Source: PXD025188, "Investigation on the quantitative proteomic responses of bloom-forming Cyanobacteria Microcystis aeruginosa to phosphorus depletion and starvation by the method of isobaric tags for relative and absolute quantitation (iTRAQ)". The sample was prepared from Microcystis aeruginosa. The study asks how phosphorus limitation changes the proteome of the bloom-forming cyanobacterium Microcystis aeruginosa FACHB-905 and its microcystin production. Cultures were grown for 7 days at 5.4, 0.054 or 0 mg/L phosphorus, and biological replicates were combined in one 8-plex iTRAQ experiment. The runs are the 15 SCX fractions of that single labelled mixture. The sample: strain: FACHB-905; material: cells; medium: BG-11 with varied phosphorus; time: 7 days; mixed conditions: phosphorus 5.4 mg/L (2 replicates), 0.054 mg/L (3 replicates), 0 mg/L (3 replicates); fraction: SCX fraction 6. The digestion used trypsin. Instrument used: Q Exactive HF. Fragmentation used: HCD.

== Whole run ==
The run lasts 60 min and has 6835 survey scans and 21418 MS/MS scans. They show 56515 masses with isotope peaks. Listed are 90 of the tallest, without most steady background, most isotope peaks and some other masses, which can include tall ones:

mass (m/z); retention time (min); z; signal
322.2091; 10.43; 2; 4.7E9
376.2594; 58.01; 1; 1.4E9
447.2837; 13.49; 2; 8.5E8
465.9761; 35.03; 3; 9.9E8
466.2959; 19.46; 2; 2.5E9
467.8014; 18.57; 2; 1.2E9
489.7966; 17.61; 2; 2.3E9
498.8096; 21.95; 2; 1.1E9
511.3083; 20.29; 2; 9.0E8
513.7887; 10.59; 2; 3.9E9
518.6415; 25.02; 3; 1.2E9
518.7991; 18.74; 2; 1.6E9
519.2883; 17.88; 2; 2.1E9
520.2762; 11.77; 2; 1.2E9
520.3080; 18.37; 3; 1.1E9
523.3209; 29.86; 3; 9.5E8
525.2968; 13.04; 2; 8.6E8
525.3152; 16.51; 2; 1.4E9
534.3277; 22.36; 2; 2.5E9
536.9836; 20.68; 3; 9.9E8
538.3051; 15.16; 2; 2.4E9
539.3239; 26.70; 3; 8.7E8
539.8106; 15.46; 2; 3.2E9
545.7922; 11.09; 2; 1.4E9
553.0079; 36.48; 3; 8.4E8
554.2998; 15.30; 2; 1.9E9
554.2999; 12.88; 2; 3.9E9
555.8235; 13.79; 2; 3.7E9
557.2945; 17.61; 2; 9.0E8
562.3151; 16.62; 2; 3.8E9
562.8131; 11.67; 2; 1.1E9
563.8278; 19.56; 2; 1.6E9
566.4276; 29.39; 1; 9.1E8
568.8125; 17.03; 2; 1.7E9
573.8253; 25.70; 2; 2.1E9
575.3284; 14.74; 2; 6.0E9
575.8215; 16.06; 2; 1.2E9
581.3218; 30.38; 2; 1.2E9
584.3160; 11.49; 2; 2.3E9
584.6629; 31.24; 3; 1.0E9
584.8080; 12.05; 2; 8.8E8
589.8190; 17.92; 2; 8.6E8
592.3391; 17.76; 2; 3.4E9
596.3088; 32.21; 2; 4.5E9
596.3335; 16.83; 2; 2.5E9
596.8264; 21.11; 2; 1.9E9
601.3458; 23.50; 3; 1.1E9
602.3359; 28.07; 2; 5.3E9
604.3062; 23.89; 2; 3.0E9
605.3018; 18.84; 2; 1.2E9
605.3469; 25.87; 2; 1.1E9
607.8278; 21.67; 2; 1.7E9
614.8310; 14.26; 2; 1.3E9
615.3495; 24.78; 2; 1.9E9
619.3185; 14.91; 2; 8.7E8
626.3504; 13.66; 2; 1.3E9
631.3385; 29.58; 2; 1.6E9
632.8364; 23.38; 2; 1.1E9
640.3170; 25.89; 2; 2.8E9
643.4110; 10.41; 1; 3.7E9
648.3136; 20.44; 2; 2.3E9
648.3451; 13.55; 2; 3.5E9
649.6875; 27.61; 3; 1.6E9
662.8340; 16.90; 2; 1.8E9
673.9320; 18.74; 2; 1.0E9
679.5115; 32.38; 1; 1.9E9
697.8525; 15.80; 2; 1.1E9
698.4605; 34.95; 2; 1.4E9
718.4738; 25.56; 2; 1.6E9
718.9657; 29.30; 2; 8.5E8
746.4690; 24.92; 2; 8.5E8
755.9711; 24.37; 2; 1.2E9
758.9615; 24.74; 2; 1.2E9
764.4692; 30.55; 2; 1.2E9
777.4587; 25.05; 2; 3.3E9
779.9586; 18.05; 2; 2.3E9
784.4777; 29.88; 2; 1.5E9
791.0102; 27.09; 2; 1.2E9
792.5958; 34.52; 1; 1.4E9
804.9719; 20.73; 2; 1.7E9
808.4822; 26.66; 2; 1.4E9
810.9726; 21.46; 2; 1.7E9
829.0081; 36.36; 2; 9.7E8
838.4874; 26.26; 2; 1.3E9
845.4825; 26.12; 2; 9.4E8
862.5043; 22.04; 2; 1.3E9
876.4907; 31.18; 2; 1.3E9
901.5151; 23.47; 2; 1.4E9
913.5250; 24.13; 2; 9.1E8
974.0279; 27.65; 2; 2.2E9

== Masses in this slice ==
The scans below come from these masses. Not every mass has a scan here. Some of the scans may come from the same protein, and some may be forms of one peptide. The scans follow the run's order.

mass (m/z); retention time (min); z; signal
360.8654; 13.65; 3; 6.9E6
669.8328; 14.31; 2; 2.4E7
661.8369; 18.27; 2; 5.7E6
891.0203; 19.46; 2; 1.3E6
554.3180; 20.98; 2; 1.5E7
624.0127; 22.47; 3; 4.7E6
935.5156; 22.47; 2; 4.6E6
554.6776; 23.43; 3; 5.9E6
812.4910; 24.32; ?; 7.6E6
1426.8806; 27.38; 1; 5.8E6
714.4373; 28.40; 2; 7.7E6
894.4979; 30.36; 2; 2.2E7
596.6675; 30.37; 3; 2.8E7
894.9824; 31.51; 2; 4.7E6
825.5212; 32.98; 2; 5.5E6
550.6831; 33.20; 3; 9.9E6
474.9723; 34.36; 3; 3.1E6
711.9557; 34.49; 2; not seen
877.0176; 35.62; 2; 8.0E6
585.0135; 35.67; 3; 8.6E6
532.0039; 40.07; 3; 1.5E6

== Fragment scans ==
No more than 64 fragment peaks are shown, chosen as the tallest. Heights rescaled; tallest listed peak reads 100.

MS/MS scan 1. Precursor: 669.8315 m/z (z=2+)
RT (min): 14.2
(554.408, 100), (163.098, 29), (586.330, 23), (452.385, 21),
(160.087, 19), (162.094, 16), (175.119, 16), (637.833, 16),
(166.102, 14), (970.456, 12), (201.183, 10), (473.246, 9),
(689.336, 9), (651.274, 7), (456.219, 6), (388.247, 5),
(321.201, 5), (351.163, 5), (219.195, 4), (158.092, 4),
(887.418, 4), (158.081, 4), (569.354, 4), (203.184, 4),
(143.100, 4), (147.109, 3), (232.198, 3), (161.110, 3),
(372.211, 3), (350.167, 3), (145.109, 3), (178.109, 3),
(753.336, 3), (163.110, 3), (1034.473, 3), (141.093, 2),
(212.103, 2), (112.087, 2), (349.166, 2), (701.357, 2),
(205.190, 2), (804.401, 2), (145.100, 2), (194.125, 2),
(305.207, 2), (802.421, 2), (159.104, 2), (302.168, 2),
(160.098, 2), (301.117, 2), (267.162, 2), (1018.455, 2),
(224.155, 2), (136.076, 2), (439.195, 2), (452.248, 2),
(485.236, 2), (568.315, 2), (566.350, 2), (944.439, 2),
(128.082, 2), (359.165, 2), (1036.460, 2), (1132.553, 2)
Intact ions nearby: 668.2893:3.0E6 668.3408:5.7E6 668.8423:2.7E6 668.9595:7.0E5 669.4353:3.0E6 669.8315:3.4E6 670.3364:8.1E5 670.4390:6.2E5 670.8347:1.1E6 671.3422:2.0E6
Fragment annotation:
- 175.12: y1
- 473.25: y4
- 586.33: y5
- 701.36: y6
- 887.42: y8
- 452.25: b1
- 753.34: b4
- 158.09: y1-17
- 359.17: y3-17
- 456.22: y4-17
- 568.32: y5-18
- 689.34: b4-64
- 802.42: b5-64
- 637.83: prec-64(2+)
- 112.09: R-17 immonium
Proposed sequence: (itraq8)-M(ox)GEDIPNSR (secure, 99%)
Protein: Acetyl-coenzyme A synthetase (acsA, B0JJ36)

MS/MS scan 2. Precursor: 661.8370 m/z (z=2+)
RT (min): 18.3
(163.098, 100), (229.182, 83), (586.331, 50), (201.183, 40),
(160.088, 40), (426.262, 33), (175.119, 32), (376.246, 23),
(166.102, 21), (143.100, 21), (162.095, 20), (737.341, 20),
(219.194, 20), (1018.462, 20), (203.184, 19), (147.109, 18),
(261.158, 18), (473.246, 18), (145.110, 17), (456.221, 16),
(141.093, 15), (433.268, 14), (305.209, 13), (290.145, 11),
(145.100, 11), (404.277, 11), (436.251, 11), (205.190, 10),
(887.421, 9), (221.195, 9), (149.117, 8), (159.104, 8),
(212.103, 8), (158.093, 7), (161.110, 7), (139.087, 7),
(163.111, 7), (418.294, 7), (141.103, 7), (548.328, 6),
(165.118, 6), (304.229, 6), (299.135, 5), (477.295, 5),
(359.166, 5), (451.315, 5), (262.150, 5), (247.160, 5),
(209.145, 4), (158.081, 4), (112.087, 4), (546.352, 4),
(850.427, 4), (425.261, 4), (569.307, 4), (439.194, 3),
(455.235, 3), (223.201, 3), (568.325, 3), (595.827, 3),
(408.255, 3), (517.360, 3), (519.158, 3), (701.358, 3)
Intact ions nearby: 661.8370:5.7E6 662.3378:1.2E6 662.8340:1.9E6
Compared with scan 1, the neutral mass is about 15.99 Da lighter. Recurring here: that scan's y1, y4, y5, y6 and y8. Moved by the same mass: that scan's b1 to 436.25, b4 to 737.34.
Fragment annotation:
- 175.12: y1
- 262.15: y2
- 473.25: y4
- 586.33: y5
- 701.36: y6
- 887.42: y8
- 436.25: b1
- 737.34: b4
- 850.43: b5
- 158.09: y1-17
- 359.17: y3-17
- 455.24: y4-18
- 456.22: y4-17
- 568.33: y5-18
- 569.31: y5-17
- 408.26: a1
- 299.14: int. PNS
- 112.09: R-17 immonium
Proposed sequence: (itraq8)-MGEDIPNSR (secure, 99%)
Protein: Acetyl-coenzyme A synthetase (acsA, B0JJ36)

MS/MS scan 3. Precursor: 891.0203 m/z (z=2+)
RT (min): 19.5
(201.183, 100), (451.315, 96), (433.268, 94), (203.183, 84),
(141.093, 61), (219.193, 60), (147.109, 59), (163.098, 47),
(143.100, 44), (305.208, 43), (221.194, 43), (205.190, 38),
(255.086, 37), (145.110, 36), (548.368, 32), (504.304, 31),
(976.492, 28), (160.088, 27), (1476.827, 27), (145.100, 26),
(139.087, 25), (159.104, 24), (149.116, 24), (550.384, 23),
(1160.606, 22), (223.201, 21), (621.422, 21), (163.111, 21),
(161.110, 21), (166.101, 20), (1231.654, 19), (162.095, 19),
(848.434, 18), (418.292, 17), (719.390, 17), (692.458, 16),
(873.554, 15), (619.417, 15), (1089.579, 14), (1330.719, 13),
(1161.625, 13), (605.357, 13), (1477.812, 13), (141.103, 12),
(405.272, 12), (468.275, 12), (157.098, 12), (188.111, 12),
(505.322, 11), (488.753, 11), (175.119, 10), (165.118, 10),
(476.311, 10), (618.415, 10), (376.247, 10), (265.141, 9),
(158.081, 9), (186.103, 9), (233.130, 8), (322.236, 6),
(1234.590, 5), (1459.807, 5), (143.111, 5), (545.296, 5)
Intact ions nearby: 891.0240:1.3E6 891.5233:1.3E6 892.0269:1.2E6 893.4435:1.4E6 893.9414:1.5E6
Fragment annotation:
- 451.32: y1
- 550.38: y2
- 621.42: y3
- 692.46: y4
- 433.27: b1
- 504.30: b2
- 605.36: b3
- 719.39: b4
- 848.43: b5
- 976.49: b6
- 1089.58: b7
- 1160.61: b8
- 1231.65: b9
- 1330.72: b10
- 405.27: a1
- 476.31: a2
Proposed sequence: (itraq8)-QATNEQLAAVK(itraq8) (secure, 99%)
Protein: DUF2442 domain-containing protein (MAE_01680, B0JRE5)

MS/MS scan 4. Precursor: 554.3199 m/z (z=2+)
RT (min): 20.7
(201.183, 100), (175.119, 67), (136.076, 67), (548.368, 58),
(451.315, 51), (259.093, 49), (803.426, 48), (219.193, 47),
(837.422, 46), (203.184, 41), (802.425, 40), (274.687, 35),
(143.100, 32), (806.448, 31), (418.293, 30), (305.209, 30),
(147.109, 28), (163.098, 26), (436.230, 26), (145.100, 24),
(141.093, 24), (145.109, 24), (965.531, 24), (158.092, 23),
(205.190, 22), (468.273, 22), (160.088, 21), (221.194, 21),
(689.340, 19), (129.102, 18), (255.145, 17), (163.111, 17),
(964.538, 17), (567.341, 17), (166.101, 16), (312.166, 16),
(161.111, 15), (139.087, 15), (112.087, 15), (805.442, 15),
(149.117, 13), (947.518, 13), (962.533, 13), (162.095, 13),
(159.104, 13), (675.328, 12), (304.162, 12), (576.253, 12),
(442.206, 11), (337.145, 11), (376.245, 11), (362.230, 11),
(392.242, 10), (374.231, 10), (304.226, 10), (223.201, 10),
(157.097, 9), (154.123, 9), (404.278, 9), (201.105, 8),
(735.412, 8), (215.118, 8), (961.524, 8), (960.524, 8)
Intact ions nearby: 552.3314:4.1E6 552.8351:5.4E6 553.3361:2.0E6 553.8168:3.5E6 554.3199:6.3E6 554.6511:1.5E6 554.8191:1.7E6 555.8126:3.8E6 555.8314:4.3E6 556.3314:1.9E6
Fragment annotation:
- 175.12: y1
- 576.25: y5
- 689.34: y6
- 418.29: b1
- 158.09: y1-17
- 255.15: y2-17
- 312.17: y3-17
- 112.09: R-17 immonium
Proposed sequence: (itraq8)-LLSC(cam)GPR via the M+1 peak (uncertain, 50%)
Protein: Fumarate hydratase class II (fumC, B0JQ53), if the peptide is right

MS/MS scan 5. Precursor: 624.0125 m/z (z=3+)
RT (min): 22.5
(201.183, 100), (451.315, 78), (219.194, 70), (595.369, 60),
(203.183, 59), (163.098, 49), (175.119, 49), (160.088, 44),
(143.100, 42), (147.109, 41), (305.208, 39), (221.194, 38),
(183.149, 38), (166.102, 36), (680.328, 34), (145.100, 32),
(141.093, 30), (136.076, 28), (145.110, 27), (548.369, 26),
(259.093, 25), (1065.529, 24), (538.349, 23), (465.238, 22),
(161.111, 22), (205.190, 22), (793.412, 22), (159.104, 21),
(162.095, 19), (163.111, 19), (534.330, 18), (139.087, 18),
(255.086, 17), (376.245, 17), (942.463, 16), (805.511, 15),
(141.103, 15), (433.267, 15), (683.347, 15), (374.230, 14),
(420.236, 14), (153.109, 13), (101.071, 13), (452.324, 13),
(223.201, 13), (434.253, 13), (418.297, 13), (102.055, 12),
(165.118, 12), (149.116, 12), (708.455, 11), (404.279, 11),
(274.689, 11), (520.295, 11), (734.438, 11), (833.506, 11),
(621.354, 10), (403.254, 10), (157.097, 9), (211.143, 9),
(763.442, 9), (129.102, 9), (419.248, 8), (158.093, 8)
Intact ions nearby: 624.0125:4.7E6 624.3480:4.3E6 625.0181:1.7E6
Fragment annotation:
- 451.32: y1
- 538.35: y2
- 595.37: y3
- 708.46: y4
- 805.51: y5
- 403.25: y5(2+)
- 465.24: b1
- 680.33: b3
- 793.41: b4
- 1065.53: b7
- 101.07: Q immonium
- 305.21: whole tag
Proposed sequence: (itraq8)-C(cam)SQLTGNPLGSK(itraq8) (secure, 99%)
Protein: Fumarate hydratase class II (fumC, B0JQ53)

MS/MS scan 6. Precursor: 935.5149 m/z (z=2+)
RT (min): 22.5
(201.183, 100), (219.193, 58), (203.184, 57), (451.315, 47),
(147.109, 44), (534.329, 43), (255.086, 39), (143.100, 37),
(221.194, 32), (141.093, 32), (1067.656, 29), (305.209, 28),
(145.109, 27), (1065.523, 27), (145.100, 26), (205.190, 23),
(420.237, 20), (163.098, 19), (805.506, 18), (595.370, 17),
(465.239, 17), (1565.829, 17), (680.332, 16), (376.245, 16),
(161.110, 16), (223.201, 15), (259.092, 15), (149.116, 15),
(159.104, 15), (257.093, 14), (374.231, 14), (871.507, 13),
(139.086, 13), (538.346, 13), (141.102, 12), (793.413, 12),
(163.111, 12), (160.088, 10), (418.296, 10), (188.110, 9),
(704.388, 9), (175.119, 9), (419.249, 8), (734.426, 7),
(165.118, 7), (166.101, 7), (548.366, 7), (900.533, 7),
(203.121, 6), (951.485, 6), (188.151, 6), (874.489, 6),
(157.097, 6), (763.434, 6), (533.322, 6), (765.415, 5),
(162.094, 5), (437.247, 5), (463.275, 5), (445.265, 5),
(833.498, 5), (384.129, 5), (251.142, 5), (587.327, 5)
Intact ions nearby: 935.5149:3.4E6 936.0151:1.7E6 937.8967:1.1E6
Same neutral mass as scan 5, in a different charge state and at about the same time. Recurring here: scan 5's b1, b3, b4, b7, y1, y2, y3 and y5.
Fragment annotation:
- 451.32: y1
- 538.35: y2
- 595.37: y3
- 805.51: y5
- 465.24: b1
- 680.33: b3
- 793.41: b4
- 951.49: b6
- 1065.52: b7
- 437.25: a1
- 765.42: a4
- 305.21: whole tag
Proposed sequence: (itraq8)-C(cam)SQLTGNPLGSK(itraq8) (secure, 99%)
Protein: Fumarate hydratase class II (fumC, B0JQ53)

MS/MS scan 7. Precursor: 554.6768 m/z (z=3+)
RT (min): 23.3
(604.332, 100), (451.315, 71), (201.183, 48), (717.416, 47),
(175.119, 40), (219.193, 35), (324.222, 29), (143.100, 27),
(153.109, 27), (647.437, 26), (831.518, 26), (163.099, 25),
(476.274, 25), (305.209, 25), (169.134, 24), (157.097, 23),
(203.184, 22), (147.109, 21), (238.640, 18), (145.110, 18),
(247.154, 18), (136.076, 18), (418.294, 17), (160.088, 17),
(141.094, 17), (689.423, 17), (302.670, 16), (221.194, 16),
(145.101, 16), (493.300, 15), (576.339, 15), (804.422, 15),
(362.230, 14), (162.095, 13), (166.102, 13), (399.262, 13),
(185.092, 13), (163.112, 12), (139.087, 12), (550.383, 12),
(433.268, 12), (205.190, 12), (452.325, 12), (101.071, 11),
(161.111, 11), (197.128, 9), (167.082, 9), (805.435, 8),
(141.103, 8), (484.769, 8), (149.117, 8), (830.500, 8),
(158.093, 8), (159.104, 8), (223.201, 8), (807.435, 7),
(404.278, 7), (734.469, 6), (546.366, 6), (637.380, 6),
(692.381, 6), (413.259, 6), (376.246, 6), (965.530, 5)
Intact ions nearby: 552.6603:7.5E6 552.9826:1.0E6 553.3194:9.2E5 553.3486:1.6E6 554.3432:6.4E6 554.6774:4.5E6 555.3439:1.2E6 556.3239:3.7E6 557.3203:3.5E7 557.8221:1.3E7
Fragment annotation:
- 451.32: y1
- 550.38: y2
- 647.44: y3
- 324.22: y3(2+)
- 734.47: y4
- 831.52: y5
- 362.23: b1
- 476.27: b2
- 604.33: b3
- 717.42: b4
- 830.50: b5
- 576.34: a3
- 689.42: a4
- 101.07: Q immonium
- 305.21: whole tag
Proposed sequence: (itraq8)-GNQLIPSPVK(itraq8) via the M+1 peak (secure, 99%)
Protein: Methionyl-tRNA formyltransferase (fmt, B0JY70)

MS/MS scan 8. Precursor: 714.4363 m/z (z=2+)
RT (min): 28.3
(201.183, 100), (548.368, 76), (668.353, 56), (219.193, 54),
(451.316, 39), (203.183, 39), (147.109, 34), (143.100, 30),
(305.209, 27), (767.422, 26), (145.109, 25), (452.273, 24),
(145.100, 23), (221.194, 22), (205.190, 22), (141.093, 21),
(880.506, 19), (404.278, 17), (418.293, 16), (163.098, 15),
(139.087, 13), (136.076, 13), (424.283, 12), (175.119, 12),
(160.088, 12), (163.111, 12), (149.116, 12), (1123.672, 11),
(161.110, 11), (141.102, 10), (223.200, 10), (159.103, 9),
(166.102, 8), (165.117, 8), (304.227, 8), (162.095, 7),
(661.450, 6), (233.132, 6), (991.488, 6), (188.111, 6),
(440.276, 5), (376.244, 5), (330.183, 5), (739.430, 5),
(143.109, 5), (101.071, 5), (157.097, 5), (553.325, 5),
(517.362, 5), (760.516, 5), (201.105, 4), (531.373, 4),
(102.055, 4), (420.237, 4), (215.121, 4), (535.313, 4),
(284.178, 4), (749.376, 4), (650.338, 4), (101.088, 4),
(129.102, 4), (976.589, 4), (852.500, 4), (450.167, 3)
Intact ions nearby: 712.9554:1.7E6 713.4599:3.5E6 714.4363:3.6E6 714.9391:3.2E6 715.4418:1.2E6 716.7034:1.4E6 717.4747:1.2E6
Fragment annotation:
- 451.32: y1
- 548.37: y2
- 661.45: y3
- 760.52: y4
- 976.59: y6
- 452.27: b1
- 553.33: b2
- 668.35: b3
- 767.42: b4
- 880.51: b5
- 535.31: b2-18
- 650.34: b3-18
- 424.28: a1
- 739.43: a4
- 305.21: whole tag
Proposed sequence: (itraq8)-FTDVLPK(itraq8) (secure, 98%)
Protein: Acetyl-coenzyme A synthetase (acsA, B0JJ36)

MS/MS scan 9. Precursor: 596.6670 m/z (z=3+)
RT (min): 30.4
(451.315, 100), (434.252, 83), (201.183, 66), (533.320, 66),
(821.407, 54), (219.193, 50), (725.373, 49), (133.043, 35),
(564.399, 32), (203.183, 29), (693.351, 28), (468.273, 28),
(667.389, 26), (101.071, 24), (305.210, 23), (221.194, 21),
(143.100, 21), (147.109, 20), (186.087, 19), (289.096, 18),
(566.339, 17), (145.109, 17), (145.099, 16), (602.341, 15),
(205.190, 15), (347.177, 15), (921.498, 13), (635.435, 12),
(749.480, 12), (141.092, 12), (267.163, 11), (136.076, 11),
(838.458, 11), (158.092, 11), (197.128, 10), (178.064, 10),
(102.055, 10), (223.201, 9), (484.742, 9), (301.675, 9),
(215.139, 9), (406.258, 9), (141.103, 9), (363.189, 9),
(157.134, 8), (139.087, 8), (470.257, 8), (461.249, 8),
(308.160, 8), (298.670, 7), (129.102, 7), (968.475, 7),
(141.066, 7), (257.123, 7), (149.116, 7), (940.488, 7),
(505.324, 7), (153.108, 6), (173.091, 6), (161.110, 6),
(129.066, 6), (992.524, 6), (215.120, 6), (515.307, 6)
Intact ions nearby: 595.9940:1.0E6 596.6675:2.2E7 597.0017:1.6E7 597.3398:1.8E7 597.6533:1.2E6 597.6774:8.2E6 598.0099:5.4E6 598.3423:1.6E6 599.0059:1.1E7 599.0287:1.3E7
Fragment annotation:
- 451.32: y1
- 564.40: y2
- 635.44: y3
- 749.48: y4
- 434.25: b1
- 533.32: b2
- 693.35: b3
- 821.41: b4
- 968.48: b5
- 515.31: b2-18
- 406.26: a1
- 505.32: a2
- 257.12: int. ANA
- 101.07: Q immonium
- 102.06: E immonium
- 133.04: C(cam) immonium
- 305.21: whole tag
Proposed sequence: (itraq8)-EVC(cam)QFANALK(itraq8) (secure, 99%)
Protein: Acetyl-coenzyme A synthetase (acsA, B0JJ36)

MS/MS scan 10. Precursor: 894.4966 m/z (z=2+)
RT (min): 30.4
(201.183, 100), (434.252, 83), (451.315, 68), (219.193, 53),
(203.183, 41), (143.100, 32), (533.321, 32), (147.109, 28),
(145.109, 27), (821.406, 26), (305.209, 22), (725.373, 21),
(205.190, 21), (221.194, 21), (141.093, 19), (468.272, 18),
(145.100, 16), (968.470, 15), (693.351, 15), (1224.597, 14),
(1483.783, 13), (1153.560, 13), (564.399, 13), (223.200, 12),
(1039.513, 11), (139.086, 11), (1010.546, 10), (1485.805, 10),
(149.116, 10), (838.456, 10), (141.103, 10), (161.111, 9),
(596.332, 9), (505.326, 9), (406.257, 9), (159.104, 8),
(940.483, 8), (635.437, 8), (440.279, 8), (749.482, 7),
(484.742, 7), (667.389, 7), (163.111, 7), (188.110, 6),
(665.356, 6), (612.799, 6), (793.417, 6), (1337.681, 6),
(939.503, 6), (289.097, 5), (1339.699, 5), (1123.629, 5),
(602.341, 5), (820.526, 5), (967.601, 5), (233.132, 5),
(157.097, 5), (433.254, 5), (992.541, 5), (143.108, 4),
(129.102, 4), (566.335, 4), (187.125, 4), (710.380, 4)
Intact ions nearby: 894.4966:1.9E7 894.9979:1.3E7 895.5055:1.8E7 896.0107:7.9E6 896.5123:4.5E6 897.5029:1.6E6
The same neutral mass as scan 9, at another charge and at about the same time. Recurring here: scan 9's b2, b3, b4, b5, y1, y2, y3 and y4.
Fragment annotation:
- 451.32: y1
- 564.40: y2
- 635.44: y3
- 749.48: y4
- 820.53: y5
- 967.60: y6
- 434.25: b1
- 533.32: b2
- 693.35: b3
- 821.41: b4
- 968.47: b5
- 1039.51: b6
- 1153.56: b7
- 1224.60: b8
- 1337.68: b9
- 406.26: a1
- 505.33: a2
- 665.36: a3
- 793.42: a4
- 940.48: a5
- 305.21: whole tag
Proposed sequence: (itraq8)-EVC(cam)QFANALK(itraq8) (secure, 99%)
Protein: Acetyl-coenzyme A synthetase (acsA, B0JJ36)

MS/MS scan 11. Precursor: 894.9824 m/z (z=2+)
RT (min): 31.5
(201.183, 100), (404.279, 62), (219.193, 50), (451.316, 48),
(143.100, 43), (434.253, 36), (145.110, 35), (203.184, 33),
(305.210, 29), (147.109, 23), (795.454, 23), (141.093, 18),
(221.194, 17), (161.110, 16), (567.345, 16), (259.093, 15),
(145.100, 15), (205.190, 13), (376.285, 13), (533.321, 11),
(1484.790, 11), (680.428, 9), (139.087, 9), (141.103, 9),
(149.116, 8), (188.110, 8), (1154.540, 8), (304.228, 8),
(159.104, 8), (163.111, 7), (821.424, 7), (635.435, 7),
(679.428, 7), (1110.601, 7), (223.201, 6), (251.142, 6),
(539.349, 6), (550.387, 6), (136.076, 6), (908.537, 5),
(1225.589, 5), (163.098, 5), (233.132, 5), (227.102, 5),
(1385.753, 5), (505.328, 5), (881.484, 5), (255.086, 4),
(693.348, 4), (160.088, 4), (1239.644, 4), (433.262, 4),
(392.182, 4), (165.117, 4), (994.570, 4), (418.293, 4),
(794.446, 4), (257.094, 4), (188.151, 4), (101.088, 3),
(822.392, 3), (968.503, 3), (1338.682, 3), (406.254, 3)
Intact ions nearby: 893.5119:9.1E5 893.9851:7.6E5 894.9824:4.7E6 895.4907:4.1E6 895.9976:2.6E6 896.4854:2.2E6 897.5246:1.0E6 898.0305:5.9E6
Against scan 9, this peptide measures about 0.97 Da heavier. Shared peaks include that scan's b1, b2, b3, y1 and y3. Moved by the same mass: that scan's b4 to 822.39.
Fragment annotation:
- 451.32: y1
- 635.44: y3
- 434.25: b1
- 533.32: b2
- 693.35: b3
- 822.39: b4
- 1154.54: b7
- 406.25: a1
- 505.33: a2
- 305.21: whole tag
Proposed sequence: (itraq8)-EVC(cam)Q(deam)FANALK(itraq8) (probable, 85%); or (itraq8)-EVC(cam)QFAN(deam)ALK(itraq8) (outside chance, 10%)
Protein: Acetyl-coenzyme A synthetase (acsA, B0JJ36)

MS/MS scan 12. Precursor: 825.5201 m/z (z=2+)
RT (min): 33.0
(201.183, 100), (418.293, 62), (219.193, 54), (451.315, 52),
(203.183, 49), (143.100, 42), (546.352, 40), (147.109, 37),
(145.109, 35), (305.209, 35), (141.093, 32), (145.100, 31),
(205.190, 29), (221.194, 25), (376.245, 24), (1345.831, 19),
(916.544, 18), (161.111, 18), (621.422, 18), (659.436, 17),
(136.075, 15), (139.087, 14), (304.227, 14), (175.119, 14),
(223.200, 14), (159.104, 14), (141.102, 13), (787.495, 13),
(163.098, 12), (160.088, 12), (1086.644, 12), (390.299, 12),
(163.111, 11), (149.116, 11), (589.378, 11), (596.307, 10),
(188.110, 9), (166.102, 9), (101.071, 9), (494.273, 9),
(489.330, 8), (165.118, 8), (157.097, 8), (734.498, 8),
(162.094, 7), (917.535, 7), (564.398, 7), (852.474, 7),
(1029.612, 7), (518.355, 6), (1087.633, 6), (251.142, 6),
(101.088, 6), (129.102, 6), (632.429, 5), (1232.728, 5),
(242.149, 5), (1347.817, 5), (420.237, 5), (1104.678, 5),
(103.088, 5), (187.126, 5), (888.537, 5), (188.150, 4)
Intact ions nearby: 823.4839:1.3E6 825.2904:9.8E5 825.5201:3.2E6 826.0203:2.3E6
Fragment annotation:
- 451.32: y1
- 564.40: y2
- 621.42: y3
- 734.50: y4
- 1104.68: y7
- 1232.73: y8
- 418.29: b1
- 546.35: b2
- 659.44: b3
- 787.50: b4
- 916.54: b5
- 1029.61: b6
- 1086.64: b7
- 390.30: a1
- 518.36: a2
- 888.54: a5
- 101.07: Q immonium
- 305.21: whole tag
Proposed sequence: (itraq8)-LQLQELGLK(itraq8) (secure, 99%)
Protein: Uncharacterized protein (MAE_47310, B0JUV5)

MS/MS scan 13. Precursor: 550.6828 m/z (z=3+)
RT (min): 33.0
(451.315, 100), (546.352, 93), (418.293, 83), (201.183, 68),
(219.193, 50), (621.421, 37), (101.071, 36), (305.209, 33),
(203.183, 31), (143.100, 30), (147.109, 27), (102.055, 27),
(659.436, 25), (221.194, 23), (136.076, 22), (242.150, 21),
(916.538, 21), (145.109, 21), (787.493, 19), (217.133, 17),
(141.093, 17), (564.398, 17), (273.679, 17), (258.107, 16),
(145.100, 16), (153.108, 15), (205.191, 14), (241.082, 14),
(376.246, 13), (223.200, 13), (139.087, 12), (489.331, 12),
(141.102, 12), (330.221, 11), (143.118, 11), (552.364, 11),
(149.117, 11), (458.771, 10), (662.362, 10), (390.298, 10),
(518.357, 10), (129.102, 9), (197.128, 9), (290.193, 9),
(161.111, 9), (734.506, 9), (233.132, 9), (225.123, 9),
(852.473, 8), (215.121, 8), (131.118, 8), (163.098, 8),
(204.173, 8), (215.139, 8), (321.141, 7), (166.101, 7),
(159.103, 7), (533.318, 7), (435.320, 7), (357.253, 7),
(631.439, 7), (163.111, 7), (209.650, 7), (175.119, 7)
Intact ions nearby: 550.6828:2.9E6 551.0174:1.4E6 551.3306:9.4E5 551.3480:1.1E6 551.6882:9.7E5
The same neutral mass as scan 12, in a different charge state and at about the same time. The peaks in common include scan 12's b2, b3, b4, b5, y1, y2, y3 and y4.
Fragment annotation:
- 451.32: y1
- 564.40: y2
- 621.42: y3
- 734.51: y4
- 418.29: b1
- 546.35: b2
- 659.44: b3
- 787.49: b4
- 916.54: b5
- 390.30: a1
- 518.36: a2
- 631.44: a3
- 101.07: Q immonium
- 102.06: E immonium
- 305.21: whole tag
Proposed sequence: (itraq8)-LQLQELGLK(itraq8) (secure, 99%)
Protein: Uncharacterized protein (MAE_47310, B0JUV5)

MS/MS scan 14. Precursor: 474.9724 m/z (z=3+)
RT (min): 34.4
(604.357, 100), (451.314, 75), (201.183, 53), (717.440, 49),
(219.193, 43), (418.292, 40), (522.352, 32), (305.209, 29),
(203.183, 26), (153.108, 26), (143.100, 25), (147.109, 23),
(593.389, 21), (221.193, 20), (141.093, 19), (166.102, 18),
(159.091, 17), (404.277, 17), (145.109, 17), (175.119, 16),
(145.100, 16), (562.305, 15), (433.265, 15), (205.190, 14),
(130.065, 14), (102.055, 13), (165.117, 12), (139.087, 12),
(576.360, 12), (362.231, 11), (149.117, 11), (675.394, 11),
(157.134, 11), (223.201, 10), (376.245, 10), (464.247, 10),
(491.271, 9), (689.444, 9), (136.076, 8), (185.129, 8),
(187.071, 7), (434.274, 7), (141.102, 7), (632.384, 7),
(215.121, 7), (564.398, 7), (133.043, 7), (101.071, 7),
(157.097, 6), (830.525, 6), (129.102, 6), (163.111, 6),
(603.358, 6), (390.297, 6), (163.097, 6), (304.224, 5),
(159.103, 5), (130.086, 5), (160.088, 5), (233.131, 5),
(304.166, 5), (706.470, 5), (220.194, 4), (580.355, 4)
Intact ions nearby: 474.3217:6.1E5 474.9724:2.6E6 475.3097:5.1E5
Fragment annotation:
- 451.31: y1
- 522.35: y2
- 593.39: y3
- 706.47: y4
- 418.29: b1
- 604.36: b3
- 717.44: b4
- 830.53: b5
- 689.44: y4-17
- 390.30: a1
- 576.36: a3
- 102.06: E immonium
- 305.21: whole tag
Proposed sequence: (itraq8)-IGEILAAK(itraq8) (secure, 99%)
Protein: Uncharacterized protein (MAE_47310, B0JUV5)

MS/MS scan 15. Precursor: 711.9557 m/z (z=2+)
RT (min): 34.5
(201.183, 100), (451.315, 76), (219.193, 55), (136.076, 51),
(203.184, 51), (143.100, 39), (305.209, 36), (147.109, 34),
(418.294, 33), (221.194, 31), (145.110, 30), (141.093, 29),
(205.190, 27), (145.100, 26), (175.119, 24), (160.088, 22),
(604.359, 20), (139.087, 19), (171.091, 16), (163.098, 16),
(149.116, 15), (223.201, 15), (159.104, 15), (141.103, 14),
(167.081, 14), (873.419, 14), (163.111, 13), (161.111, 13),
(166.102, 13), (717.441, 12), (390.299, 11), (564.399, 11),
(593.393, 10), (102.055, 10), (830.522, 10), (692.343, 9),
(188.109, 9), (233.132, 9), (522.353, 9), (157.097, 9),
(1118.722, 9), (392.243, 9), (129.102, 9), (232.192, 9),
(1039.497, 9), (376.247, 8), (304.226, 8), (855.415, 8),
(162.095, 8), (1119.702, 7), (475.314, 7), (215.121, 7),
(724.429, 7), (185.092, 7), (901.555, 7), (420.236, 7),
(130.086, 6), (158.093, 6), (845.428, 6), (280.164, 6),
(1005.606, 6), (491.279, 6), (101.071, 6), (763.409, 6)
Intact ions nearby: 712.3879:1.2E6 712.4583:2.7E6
Same neutral mass as scan 14, at another charge and at about the same time. The peaks in common include that scan's b1, b3, b4, b5, y1, y2 and y3.
Fragment annotation:
- 451.32: y1
- 522.35: y2
- 593.39: y3
- 1005.61: y7
- 418.29: b1
- 475.31: b2
- 604.36: b3
- 717.44: b4
- 830.52: b5
- 901.56: b6
- 390.30: a1
- 102.06: E immonium
- 305.21: whole tag
Proposed sequence: (itraq8)-IGEILAAK(itraq8) (secure, 99%)
Protein: Uncharacterized protein (MAE_47310, B0JUV5)

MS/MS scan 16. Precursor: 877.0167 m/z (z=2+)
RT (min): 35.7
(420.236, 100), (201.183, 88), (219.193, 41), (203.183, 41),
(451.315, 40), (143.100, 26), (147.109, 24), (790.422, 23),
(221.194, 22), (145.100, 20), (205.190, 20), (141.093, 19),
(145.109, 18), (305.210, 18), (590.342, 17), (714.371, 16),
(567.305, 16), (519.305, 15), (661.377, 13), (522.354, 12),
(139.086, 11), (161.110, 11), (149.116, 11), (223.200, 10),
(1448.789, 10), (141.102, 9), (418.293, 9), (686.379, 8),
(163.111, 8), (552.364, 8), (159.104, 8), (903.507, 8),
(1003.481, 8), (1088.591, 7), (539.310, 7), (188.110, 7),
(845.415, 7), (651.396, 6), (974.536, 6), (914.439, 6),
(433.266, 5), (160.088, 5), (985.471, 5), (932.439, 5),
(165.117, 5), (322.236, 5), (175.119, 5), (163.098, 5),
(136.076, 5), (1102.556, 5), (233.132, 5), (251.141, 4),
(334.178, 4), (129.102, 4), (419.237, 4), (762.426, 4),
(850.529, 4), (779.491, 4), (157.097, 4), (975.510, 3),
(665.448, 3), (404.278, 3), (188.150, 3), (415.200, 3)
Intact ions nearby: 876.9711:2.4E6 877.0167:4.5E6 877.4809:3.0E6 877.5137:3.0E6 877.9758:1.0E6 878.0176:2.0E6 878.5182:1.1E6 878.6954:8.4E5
Fragment annotation:
- 451.32: y1
- 552.36: y2
- 665.45: y3
- 779.49: y4
- 850.53: y5
- 420.24: b1
- 519.31: b2
- 590.34: b3
- 661.38: b4
- 790.42: b5
- 903.51: b6
- 974.54: b7
- 1088.59: b8
- 762.43: a5
- 305.21: whole tag
Proposed sequence: (itraq8)-DVAAEIANLTK(itraq8) (secure, 99%)
Protein: Fumarate hydratase class II (fumC, B0JQ53)

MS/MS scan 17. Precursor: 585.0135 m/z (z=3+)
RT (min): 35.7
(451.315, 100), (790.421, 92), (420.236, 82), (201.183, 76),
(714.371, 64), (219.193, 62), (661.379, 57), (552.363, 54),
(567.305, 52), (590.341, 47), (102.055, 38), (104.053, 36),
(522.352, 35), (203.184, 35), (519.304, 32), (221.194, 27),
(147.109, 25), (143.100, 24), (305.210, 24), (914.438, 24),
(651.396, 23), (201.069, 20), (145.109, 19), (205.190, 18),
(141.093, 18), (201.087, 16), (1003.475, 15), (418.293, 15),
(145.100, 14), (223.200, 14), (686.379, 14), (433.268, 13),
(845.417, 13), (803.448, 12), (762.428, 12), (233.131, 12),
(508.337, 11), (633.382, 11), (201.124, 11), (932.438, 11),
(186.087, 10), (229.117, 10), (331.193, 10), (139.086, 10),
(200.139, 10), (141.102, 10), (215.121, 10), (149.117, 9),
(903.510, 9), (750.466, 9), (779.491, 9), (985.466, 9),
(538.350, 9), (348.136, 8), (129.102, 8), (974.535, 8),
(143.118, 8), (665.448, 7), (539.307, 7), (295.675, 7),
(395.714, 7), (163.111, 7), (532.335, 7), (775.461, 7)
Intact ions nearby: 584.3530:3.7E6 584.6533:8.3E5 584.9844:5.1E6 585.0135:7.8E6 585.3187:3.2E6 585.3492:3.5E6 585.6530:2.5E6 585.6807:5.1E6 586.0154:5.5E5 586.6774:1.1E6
Same neutral mass as scan 16, at another charge and at about the same time. The peaks in common include that scan's b4, b5, b6, b7, y1, y2, y3 and y4.
Fragment annotation:
- 451.32: y1
- 552.36: y2
- 665.45: y3
- 779.49: y4
- 420.24: b1
- 519.30: b2
- 590.34: b3
- 661.38: b4
- 790.42: b5
- 903.51: b6
- 974.54: b7
- 633.38: a4
- 762.43: a5
- 102.06: E immonium
- 305.21: whole tag
Proposed sequence: (itraq8)-DVAAEIANLTK(itraq8) (secure, 99%)
Protein: Fumarate hydratase class II (fumC, B0JQ53)

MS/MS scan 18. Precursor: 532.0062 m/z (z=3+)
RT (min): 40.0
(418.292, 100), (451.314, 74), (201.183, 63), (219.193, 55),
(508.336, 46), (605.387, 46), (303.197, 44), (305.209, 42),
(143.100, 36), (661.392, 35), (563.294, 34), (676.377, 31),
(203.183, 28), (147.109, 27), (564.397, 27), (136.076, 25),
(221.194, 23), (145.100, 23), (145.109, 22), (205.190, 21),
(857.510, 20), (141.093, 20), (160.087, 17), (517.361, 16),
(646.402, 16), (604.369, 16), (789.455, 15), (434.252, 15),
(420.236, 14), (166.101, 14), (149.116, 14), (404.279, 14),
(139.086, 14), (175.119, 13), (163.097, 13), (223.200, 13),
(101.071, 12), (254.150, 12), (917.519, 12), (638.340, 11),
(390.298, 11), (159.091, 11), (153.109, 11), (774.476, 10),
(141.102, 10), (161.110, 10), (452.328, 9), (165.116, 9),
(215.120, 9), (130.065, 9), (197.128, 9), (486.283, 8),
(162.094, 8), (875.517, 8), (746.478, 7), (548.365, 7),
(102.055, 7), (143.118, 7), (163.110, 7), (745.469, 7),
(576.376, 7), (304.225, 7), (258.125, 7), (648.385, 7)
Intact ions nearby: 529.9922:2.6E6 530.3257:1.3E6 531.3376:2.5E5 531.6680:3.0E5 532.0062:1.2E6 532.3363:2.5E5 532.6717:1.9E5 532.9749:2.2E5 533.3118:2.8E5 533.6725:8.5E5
Fragment annotation:
- 451.31: y1
- 508.34: y2
- 605.39: y3
- 303.20: y3(2+)
- 418.29: b1
- 604.37: b2
- 661.39: b3
- 774.48: b4
- 875.52: b5
- 857.51: b5-18
- 390.30: a1
- 576.38: a2
- 746.48: a4
- 159.09: W immonium
- 305.21: whole tag
Proposed sequence: (itraq8)-IWGLTLPGK(itraq8) via the M+1 peak (secure, 99%)
Protein: Serine/threonine kinase (MAE_14530, B0JU87)

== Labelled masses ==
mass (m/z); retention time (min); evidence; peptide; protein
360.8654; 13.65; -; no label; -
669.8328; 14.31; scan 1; (itraq8)-M(ox)GEDIPNSR; acsA
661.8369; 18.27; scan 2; (itraq8)-MGEDIPNSR; acsA
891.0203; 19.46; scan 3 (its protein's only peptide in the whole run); (itraq8)-QATNEQLAAVK(itraq8); DUF2442 domain-containing protein (B0JRE5) (rests on one peptide)
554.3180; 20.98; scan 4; (itraq8)-LLSC(cam)GPR via the M+1 peak (uncertain); fumC, if the peptide is right
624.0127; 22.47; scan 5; (itraq8)-C(cam)SQLTGNPLGSK(itraq8); fumC
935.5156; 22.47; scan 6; (itraq8)-C(cam)SQLTGNPLGSK(itraq8); fumC
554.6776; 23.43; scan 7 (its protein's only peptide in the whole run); (itraq8)-GNQLIPSPVK(itraq8) via the M+1 peak; fmt (rests on one peptide)
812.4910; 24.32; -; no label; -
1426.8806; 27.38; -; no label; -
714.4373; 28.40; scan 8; (itraq8)-FTDVLPK(itraq8); acsA
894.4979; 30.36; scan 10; (itraq8)-EVC(cam)QFANALK(itraq8); acsA
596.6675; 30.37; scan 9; (itraq8)-EVC(cam)QFANALK(itraq8); acsA
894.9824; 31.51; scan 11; (itraq8)-EVC(cam)Q(deam)FANALK(itraq8) (site uncertain); acsA
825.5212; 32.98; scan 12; (itraq8)-LQLQELGLK(itraq8); Uncharacterized protein (B0JUV5)
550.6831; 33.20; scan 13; (itraq8)-LQLQELGLK(itraq8); Uncharacterized protein (B0JUV5)
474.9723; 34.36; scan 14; (itraq8)-IGEILAAK(itraq8); Uncharacterized protein (B0JUV5)
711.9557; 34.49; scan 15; (itraq8)-IGEILAAK(itraq8); Uncharacterized protein (B0JUV5)
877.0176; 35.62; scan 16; (itraq8)-DVAAEIANLTK(itraq8); fumC
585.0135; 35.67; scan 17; (itraq8)-DVAAEIANLTK(itraq8); fumC
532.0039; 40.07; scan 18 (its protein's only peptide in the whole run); (itraq8)-IWGLTLPGK(itraq8) via the M+1 peak; Serine/threonine kinase (B0JU87) (rests on one peptide)

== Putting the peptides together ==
- Scans 1, 2, 8, 9, 10 and 11: 3 peptides of Acetyl-coenzyme A synthetase (acsA, B0JJ36). These scans cover residues 123-132, 374-382 and 610-616 of its 656 residues.
- Scans 5, 6, 16 and 17: 2 peptides of Fumarate hydratase class II (fumC, B0JQ53). These scans cover residues 114-125 and 245-255 of its 467 residues. Scan 4 may belong here too.
- Scans 12, 13, 14 and 15: 2 peptides of Uncharacterized protein (MAE_47310, B0JUV5). These scans cover residues 352-368 of its 533 residues.